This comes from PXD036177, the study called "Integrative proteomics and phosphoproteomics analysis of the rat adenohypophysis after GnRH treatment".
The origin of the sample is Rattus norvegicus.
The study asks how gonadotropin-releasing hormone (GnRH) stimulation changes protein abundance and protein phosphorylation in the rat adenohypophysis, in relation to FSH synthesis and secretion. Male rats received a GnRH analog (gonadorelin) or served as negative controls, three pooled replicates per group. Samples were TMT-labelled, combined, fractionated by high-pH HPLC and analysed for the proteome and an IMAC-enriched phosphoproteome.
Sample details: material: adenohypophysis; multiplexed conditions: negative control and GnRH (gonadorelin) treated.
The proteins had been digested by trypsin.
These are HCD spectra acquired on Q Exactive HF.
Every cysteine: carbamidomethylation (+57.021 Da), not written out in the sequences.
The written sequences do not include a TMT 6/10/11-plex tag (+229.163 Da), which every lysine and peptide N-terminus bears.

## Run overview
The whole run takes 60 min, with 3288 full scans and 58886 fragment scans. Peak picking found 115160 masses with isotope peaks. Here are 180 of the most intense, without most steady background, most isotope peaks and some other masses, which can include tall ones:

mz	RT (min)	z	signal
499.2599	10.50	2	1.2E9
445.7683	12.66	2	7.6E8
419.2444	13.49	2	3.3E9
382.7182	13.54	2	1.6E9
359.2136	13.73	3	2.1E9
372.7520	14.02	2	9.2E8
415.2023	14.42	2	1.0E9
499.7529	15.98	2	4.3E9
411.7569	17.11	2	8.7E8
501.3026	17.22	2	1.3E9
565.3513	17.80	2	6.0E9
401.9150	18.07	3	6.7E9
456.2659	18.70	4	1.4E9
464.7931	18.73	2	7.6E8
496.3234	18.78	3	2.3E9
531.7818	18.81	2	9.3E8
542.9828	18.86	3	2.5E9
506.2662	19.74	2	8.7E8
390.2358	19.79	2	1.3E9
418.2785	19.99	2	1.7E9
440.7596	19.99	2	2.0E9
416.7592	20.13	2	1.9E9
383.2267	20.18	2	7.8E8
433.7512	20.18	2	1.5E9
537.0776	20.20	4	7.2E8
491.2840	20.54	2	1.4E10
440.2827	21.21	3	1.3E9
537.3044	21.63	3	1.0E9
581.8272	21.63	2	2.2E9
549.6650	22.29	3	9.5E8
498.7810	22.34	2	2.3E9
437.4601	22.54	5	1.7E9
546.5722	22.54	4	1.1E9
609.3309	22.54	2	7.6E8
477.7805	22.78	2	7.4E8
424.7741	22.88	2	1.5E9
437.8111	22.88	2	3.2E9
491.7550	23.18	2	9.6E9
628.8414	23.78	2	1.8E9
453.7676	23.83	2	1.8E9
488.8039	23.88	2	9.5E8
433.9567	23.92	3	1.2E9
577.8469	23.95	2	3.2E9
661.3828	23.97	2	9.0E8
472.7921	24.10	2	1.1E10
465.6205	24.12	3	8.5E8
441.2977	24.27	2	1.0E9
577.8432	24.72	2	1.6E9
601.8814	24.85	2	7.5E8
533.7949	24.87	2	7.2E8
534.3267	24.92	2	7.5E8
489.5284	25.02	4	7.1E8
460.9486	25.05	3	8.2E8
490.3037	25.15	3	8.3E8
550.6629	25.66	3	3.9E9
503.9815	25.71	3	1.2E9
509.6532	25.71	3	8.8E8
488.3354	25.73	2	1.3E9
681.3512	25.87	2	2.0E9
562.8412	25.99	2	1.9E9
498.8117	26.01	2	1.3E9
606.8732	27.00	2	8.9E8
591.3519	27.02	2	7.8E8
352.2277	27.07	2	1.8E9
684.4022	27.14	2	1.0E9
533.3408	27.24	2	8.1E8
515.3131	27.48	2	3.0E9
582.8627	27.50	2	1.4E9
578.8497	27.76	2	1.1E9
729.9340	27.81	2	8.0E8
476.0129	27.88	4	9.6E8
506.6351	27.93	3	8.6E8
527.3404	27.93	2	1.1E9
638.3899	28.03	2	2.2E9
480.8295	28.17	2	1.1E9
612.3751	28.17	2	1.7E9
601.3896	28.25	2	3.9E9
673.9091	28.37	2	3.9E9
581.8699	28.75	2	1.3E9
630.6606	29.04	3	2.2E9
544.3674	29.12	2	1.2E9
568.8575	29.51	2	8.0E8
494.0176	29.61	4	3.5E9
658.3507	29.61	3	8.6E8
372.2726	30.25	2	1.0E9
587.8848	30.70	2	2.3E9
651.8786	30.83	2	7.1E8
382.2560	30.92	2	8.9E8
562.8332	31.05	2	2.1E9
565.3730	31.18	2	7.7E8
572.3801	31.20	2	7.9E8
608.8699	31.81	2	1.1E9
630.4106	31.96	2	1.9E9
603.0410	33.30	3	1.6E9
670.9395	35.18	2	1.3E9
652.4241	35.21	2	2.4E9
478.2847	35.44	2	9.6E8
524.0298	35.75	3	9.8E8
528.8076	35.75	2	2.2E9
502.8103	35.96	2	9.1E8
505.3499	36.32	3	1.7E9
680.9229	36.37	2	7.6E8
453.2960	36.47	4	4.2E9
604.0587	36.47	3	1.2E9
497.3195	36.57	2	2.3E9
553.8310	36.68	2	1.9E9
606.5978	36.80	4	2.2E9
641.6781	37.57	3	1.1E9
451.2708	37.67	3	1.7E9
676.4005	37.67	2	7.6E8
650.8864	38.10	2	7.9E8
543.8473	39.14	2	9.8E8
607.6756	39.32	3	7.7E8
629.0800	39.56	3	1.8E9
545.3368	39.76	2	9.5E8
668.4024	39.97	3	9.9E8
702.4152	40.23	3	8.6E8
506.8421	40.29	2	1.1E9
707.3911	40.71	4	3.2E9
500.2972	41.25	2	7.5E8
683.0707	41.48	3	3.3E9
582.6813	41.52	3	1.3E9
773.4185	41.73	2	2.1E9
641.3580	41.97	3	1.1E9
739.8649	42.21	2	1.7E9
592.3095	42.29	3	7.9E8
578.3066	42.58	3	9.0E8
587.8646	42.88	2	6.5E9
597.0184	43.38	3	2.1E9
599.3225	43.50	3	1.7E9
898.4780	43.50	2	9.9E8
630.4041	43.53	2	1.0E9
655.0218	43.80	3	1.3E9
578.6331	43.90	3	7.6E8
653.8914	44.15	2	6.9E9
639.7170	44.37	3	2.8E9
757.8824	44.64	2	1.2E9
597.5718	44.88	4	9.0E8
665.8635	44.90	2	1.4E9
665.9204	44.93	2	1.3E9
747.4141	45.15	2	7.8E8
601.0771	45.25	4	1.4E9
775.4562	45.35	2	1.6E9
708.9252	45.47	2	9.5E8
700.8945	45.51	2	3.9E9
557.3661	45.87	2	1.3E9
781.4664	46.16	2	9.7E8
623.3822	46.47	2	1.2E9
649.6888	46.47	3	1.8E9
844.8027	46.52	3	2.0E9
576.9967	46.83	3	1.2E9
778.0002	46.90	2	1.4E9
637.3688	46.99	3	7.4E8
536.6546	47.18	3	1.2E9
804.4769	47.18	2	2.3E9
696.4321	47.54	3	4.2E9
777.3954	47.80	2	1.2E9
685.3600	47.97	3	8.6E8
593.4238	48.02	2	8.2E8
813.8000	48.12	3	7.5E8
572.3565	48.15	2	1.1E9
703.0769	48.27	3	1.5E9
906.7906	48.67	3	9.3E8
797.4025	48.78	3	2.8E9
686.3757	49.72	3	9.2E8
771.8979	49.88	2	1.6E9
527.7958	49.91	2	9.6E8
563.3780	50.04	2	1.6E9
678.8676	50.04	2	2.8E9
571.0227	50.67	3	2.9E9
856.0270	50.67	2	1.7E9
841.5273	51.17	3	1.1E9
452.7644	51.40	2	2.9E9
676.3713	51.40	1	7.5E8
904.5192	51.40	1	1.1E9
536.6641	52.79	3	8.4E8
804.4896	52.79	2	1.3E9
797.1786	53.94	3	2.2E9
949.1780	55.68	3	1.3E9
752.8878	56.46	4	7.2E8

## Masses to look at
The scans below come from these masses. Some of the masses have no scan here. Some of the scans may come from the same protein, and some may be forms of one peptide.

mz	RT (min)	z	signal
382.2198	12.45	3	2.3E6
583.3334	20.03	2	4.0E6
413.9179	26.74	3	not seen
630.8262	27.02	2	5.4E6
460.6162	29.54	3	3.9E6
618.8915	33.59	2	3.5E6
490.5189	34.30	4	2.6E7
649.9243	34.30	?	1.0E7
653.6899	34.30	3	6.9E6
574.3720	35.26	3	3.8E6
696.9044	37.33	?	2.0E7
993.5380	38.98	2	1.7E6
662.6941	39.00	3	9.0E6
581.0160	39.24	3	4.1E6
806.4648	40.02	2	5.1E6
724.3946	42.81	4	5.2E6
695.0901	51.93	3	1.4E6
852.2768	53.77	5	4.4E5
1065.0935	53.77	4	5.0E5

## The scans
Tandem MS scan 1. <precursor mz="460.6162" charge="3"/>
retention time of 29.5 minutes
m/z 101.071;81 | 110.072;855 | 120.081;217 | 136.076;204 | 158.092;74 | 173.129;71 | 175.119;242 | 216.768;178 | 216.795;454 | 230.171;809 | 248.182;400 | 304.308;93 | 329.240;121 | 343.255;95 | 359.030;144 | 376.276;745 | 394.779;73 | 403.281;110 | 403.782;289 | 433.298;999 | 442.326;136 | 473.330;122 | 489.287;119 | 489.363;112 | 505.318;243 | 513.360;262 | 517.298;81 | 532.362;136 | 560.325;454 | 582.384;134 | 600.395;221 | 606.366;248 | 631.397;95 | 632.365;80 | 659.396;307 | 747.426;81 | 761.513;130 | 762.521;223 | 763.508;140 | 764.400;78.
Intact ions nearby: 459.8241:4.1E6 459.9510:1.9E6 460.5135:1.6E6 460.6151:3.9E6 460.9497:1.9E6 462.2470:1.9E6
Annotated peaks:
230.171  cleaved tag
329.240  b1
376.276  y1
433.298  y2
442.326  b2
513.360  b3
517.298  y8-H2O 2+
532.362  y3
582.384  b4-H2O
600.395  b4
747.426  b5
Ranked matches:
* VIASM[Oxidation]TVGK (0.99)
Protein: AP-1 complex subunit beta-1 (Ap1b1, P52303)

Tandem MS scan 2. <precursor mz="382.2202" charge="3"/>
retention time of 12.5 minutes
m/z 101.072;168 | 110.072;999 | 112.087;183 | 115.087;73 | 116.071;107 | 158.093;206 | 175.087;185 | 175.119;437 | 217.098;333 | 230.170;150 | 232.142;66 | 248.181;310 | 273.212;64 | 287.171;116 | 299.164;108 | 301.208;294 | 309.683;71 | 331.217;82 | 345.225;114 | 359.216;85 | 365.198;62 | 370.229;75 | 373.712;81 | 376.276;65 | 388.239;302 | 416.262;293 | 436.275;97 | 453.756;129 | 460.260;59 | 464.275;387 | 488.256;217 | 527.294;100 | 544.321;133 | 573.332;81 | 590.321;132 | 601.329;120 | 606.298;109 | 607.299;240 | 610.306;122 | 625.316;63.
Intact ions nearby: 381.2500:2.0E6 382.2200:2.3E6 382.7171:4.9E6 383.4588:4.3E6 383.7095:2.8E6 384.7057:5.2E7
Annotated peaks:
101.072  immonium Q
110.072  immonium H
112.087  immonium R-NH3
158.093  y1-NH3
175.119  y1
230.170  cleaved tag
232.142  y2
273.212  a1
301.208  b1
345.225  y3
365.198  b4 2+
416.262  y4
436.275  a2
464.275  b2
527.294  y5-NH3
544.321  y5
573.332  a3
601.329  b3
Ranked matches:
* AYHQALGR (0.99)
Protein: Perilipin (Plin2, A0A8I6AJ35)

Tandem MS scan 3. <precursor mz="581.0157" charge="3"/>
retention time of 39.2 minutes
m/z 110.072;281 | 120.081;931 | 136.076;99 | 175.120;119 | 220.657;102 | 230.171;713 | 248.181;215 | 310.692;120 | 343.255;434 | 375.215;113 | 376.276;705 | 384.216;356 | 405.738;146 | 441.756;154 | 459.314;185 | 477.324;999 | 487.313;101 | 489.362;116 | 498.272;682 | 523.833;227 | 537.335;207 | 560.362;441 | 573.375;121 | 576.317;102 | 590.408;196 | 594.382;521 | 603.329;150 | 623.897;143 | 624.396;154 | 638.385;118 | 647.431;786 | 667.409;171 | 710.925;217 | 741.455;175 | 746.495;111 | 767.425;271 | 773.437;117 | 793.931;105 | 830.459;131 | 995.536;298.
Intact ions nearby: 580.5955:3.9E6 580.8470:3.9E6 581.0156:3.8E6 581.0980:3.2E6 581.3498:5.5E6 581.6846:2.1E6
Annotated peaks:
110.072  immonium H
230.171  cleaved tag
310.692  b4-H2O 2+
375.215  b5-H2O 2+
376.276  y1
384.216  b5 2+
459.314  y2-H2O
477.324  y2
498.272  b7 2+
537.335  b3
576.317  b9 2+
590.408  y3
638.385  b4
647.431  y4
746.495  y5
767.425  b5
995.536  b7
Ranked matches:
* HGLTELDVGITK (0.99)
Protein: Pseudouridylate synthase 7 homolog (Pus7, A0A8I5ZQ13)

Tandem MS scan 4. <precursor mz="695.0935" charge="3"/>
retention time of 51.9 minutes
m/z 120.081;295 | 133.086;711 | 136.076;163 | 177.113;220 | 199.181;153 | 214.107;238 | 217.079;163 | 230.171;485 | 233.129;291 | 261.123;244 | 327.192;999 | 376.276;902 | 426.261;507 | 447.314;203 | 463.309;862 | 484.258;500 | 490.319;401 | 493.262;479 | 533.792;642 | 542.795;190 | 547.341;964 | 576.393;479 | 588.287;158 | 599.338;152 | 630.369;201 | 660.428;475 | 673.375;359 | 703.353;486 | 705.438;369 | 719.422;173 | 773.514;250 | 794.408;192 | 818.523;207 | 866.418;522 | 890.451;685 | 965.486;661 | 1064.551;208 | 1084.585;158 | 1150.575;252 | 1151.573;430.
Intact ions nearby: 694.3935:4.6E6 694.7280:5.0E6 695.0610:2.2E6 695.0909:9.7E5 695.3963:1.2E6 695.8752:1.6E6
Annotated peaks:
230.171  cleaved tag
376.276  y1
490.319  y2
547.341  y3
660.428  y4
673.375  b4
773.514  y5
1084.585  b8
Ranked matches:
* NLTN[Deamidated]PNTVIILIGNK (0.60)
* N[Deamidated]LTNPNTVIILIGNK (0.35)
Same sequence; the site is what is uncertain.
Protein: Ras-related protein Rab-14 (Rab14, P61107)

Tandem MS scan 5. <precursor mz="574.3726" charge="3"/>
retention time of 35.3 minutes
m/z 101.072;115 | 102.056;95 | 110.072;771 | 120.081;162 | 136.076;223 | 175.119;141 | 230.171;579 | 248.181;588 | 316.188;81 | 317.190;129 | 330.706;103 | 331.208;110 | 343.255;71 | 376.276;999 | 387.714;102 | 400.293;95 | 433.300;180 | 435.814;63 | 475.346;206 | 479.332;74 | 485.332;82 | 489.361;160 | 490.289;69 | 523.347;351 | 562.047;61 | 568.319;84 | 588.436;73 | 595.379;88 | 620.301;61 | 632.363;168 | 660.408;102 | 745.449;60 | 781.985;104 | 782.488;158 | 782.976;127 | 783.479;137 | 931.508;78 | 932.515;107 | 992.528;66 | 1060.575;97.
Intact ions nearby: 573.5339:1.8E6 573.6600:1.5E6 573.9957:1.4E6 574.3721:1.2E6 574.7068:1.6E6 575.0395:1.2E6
Annotated peaks:
230.171  cleaved tag
376.276  y1
400.293  b3 2+
433.300  y2
435.814  b4 2+
479.332  b5 2+
595.379  b7 2+
Ranked matches:
* KVIASMTVGK (0.95)
Protein: AP-1 complex subunit beta-1 (Ap1b1, P52303)

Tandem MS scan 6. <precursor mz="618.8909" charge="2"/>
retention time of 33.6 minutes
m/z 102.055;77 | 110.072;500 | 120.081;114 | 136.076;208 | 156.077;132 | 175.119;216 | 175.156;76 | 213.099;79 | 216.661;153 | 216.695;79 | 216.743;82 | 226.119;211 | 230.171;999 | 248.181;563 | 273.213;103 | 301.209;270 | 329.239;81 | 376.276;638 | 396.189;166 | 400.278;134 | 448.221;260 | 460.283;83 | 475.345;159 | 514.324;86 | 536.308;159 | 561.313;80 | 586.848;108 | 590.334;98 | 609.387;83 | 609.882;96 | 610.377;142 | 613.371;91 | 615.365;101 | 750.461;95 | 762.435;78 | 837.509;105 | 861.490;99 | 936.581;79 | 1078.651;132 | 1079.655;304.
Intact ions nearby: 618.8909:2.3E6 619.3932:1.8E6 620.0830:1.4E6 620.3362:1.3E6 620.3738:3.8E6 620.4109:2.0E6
Annotated peaks:
120.081  immonium F
230.171  cleaved tag
273.213  a1
301.209  b1
376.276  y1
400.278  b2
460.283  y6-NH3 2+
475.345  y2
514.324  b3
609.882  precursor-H2O 2+
610.377  precursor-NH3 2+
615.365  b4
762.435  b5
837.509  y5
861.490  b6
936.581  y6
Ranked matches:
* AVNTFVK (0.98)
Protein: AP-1 complex subunit beta-1 (Ap1b1, P52303)

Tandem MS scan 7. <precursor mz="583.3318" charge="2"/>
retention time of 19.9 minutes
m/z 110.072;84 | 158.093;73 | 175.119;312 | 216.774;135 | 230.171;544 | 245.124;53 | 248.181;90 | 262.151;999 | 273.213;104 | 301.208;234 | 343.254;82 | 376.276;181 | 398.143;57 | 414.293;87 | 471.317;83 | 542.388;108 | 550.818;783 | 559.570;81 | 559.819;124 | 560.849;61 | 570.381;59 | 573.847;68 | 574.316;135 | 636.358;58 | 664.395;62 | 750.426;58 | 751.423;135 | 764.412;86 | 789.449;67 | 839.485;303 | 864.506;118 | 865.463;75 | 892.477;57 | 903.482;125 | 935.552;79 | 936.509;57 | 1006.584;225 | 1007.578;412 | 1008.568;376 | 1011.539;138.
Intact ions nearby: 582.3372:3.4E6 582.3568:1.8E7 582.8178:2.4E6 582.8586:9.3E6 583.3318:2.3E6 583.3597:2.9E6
Annotated peaks:
158.093  y1-NH3
175.119  y1
230.171  cleaved tag
273.213  a1
301.208  b1
636.358  b4
764.412  b5
865.463  y7
892.477  b6
Ranked matches:
* ATSFQQVR (0.99)
Protein: High affinity immunoglobulin gamma Fc receptor I (Fcgr1a, A0A0B4J2J0)

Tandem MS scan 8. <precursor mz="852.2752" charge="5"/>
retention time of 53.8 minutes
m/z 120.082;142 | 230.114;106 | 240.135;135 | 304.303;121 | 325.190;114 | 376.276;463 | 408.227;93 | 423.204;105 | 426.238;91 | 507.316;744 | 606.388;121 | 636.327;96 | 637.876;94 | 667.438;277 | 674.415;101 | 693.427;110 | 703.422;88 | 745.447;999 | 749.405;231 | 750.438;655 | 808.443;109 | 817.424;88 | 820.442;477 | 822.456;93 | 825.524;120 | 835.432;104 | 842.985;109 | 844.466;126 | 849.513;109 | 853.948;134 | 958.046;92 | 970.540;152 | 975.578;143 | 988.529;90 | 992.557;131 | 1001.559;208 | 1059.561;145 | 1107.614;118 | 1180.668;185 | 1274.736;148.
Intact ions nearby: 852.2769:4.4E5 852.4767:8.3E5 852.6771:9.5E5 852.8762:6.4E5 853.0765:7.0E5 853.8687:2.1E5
Annotated peaks:
120.082  immonium F
230.114  QT internal
240.135  APA internal
325.190  PLN internal
376.276  y1
426.238  PLNT internal
507.316  y2
606.388  y3
636.327  b4
637.876  y10 2+
693.427  y4
749.405  b5
750.438  y5
808.443  b14-H2O 2+
820.442  b6
844.466  b15-NH3 2+
849.513  y6
958.046  b17 2+
988.529  b8
992.557  b18-H2O 2+
1001.559  b18 2+
1059.561  b9
1274.736  y10
Ranked matches:
* N[Deamidated]SFGLAPAAPLQVHAPLSPNQTVEISLPLNTVGSVMK (0.85)
Protein: AP-1 complex subunit beta-1 (Ap1b1, P52303)

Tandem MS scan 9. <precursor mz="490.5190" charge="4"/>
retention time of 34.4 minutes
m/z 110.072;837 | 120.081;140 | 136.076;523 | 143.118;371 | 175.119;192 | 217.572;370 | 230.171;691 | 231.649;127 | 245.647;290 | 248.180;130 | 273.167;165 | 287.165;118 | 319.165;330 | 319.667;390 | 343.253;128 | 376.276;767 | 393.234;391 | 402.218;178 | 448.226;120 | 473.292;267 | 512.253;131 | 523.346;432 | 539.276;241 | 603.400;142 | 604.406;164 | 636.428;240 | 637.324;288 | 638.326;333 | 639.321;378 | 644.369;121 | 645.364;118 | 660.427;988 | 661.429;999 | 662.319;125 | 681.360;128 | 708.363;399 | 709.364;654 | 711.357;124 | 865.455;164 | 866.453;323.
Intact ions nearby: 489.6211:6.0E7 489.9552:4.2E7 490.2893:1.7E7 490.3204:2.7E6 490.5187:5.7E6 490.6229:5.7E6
Annotated peaks:
110.072  immonium H
120.081  immonium F
136.076  immonium Y
230.171  cleaved tag
376.276  y1
402.218  b2
448.226  b7 2+
512.253  b9 2+
523.346  y2
539.276  b3
636.428  y3
662.319  b11 2+
Ranked matches:
* GDHLDGAAGHYLFK (0.99)
Protein: U6 small nuclear RNA (adenine-(43)-N(6))-methyltransferase (Mettl16, D3Z9M1)
Looks chimeric with: YPM[Oxidation]AVGLNK/3 at m/z 489.62, with y3 603.400, b3 637.324, y4 660.427, b4 708.363

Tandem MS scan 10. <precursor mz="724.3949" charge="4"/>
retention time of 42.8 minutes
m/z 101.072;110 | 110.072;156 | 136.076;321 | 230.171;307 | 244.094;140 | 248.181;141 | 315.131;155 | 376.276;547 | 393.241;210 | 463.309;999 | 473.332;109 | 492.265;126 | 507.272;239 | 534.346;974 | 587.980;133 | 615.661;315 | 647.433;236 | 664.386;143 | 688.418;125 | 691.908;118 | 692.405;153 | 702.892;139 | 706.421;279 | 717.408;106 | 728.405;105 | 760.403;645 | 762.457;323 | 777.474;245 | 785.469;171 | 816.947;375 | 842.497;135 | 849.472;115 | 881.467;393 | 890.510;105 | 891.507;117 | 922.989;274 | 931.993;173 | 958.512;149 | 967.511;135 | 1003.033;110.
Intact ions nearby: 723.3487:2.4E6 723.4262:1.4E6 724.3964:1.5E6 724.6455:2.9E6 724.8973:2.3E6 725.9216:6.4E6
Annotated peaks:
101.072  immonium Q
110.072  immonium H
136.076  immonium Y
230.171  cleaved tag
244.094  QD internal
315.131  AQD internal
376.276  y1
463.309  y2
507.272  b8 3+
534.346  y3
587.980  b10 3+
647.433  y4
702.892  b7 2+
760.403  b8 2+
762.457  y5
816.947  b9 2+
881.467  b10 2+
890.510  y6
891.507  y6 isotope
922.989  b11-H2O 2+
931.993  b11 2+
958.512  b12-H2O 2+
967.511  b12 2+
1003.033  b13 2+
Ranked matches:
* KHELM[Oxidation]QYDLETAAQDLASK (0.99)
Protein: Sorting nexin-4 (Snx4, A0A8I6AAD8)

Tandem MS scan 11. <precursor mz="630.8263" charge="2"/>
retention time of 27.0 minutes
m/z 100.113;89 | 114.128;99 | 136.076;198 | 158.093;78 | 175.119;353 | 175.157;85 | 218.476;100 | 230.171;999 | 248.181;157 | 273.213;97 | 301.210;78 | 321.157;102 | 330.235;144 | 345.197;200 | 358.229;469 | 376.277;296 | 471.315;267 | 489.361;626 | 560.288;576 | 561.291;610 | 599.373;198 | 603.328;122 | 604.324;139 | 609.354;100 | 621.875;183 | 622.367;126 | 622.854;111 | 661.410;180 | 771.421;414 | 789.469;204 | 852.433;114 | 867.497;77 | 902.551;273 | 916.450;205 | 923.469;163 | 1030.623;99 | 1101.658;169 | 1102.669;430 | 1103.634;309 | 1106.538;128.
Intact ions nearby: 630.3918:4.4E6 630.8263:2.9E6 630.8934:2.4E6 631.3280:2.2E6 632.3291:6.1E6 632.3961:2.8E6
Annotated peaks:
136.076  immonium Y
158.093  y1-NH3
175.119  y1
230.171  cleaved tag
321.157  y2-NH3
345.197  b1
852.433  b6
916.450  y8
923.469  b7
Ranked matches:
* DYSLSGAYR (0.99)
Protein: Pseudouridylate synthase 7 homolog (Pus7, A0A8I5ZQ13)

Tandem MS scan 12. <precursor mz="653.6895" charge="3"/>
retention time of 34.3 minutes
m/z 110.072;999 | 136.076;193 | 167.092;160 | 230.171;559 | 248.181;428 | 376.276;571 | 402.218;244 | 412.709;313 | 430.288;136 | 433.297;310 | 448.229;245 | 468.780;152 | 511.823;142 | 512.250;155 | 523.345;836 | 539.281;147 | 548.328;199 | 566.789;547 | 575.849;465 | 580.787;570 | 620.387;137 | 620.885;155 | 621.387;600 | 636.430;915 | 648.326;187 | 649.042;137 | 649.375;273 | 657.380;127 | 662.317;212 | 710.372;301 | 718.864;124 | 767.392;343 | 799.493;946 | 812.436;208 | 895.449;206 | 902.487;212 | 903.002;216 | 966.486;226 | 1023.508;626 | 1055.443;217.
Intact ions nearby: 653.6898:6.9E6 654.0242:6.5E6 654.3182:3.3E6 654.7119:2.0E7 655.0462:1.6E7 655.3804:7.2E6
Same neutral mass as scan 9, at another charge and at about the same time. Recurring here: scan 9's b2, b3, b7 2+, b11 2+, y1, y2 and y3.
Annotated peaks:
110.072  immonium H
136.076  immonium Y
230.171  cleaved tag
376.276  y1
402.218  b2
412.709  b6 2+
448.229  b7 2+
468.780  y5 2+
523.345  y2
539.281  b3
580.787  b10 2+
636.430  y3
662.317  b11 2+
718.864  b12 2+
767.392  b5
799.493  y4
895.449  b7
966.486  b8
1023.508  b9
Ranked matches:
* GDHLDGAAGHYLFK (0.99)
Protein: U6 small nuclear RNA (adenine-(43)-N(6))-methyltransferase (Mettl16, D3Z9M1)

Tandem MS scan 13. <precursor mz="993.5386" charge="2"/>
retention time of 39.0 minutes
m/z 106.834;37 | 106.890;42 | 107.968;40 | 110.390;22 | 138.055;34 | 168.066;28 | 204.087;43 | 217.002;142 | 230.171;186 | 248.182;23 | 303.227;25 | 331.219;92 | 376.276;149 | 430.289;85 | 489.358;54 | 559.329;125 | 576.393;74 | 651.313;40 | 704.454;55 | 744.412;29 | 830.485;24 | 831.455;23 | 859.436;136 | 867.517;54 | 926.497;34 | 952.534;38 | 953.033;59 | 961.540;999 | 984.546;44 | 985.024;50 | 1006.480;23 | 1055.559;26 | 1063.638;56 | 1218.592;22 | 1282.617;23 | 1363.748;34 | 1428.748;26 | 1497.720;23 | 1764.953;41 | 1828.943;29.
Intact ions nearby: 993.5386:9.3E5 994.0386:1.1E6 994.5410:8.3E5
Annotated peaks:
230.171  cleaved tag
303.227  a1
331.219  b1
376.276  y1
430.289  b2
489.358  y2
559.329  b3
576.393  y3
704.454  y4
744.412  b5
859.436  b6
867.517  y5
961.540  precursor-CH4SO 2+
984.546  precursor-H2O 2+
985.024  precursor-NH3 2+
1006.480  b7
1055.559  b8-CH4SO
1063.638  y7-CH4SO
1282.617  b9
1363.748  y10-CH4SO
1497.720  b11
Ranked matches:
* TVEGQDM[Oxidation]LYQSLK (0.99)
Protein: AP-1 complex subunit beta-1 (Ap1b1, P52303)

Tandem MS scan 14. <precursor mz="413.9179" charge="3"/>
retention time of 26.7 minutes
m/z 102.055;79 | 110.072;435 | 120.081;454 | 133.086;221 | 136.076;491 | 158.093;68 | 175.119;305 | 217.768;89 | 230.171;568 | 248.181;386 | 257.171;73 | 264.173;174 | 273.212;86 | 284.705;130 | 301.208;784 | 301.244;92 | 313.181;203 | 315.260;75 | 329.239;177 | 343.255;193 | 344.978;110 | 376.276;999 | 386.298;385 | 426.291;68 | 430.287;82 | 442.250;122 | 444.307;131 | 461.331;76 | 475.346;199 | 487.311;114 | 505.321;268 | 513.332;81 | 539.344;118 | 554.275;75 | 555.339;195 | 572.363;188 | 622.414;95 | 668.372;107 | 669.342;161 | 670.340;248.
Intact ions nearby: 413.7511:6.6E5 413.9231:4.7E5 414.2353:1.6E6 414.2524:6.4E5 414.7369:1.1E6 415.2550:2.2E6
Annotated peaks:
102.055  immonium E
230.171  cleaved tag
301.244  a1
329.239  b1
376.276  y1
426.291  b2
487.311  y2-H2O
505.321  y2
Ranked matches:
* VPPDPEK (0.55)
* VTAFSEK (0.35)
Different peptides fit this precursor.
Protein: Sorting nexin-4 (Snx4, A0A8I6AAD8), if the peptide is right

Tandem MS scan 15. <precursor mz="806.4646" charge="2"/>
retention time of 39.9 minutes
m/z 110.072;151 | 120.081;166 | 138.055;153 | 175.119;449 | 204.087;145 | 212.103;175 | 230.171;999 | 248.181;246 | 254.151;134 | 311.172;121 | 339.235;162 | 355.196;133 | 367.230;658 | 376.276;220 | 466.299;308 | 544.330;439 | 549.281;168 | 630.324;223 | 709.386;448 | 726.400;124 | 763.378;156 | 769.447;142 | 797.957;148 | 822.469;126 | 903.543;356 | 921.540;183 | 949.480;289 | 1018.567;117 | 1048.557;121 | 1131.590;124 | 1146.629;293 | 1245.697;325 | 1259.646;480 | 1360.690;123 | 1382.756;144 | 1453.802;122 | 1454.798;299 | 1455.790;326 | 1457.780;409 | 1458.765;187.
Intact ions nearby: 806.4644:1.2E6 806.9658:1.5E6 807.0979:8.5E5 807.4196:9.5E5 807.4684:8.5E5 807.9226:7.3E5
Annotated peaks:
110.072  immonium H
120.081  immonium F
175.119  y1
230.171  cleaved tag
339.235  a1
367.230  b1
466.299  b2
709.386  b4
797.957  precursor-NH3 2+
822.469  b5
903.543  y7
921.540  b6
1018.567  y8
1146.629  y9
1245.697  y10
Ranked matches:
* HVQDIVFQLQR (0.99)
Protein: PRKCA-binding protein (Pick1, Q9EP80)

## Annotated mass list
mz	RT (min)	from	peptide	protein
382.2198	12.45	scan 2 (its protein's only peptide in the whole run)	AYHQALGR	Plin2 (rests on one peptide)
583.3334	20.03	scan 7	ATSFQQVR	Fcgr1a
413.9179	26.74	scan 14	VPPDPEK (uncertain)	Snx4, if the peptide is right
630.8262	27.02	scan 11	DYSLSGAYR	Pus7
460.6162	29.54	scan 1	VIASM[Oxidation]TVGK	Ap1b1
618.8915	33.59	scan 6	AVNTFVK	Ap1b1
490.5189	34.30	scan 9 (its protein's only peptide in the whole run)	GDHLDGAAGHYLFK	Mettl16 (rests on one peptide)
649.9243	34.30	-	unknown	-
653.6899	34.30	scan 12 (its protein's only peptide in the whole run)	GDHLDGAAGHYLFK	Mettl16 (rests on one peptide)
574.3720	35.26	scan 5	KVIASMTVGK	Ap1b1
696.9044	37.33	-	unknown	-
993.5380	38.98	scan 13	TVEGQDM[Oxidation]LYQSLK	Ap1b1
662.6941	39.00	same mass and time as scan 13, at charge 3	TVEGQDM[Oxidation]LYQSLK	Ap1b1
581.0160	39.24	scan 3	HGLTELDVGITK	Pus7
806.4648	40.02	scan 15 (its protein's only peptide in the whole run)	HVQDIVFQLQR	Pick1 (rests on one peptide)
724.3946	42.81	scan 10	KHELM[Oxidation]QYDLETAAQDLASK	Snx4
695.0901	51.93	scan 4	NLTN[Deamidated]PNTVIILIGNK (site uncertain)	Rab14
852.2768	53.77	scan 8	N[Deamidated]SFGLAPAAPLQVHAPLSPNQTVEISLPLNTVGSVMK	Ap1b1
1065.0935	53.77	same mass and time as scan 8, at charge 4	N[Deamidated]SFGLAPAAPLQVHAPLSPNQTVEISLPLNTVGSVMK	Ap1b1

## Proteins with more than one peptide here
- Scans 1, 5, 6, 8 and 13: 5 peptides of AP-1 complex subunit beta-1 (Ap1b1, P52303). These scans cover residues 36-45, 87-93, 772-808 and 892-904 of its 949 residues.
- Scans 3 and 11: 2 peptides of Pseudouridylate synthase 7 homolog (Pus7, A0A8I5ZQ13). These scans cover residues 106-117 and 572-580 of its 666 residues.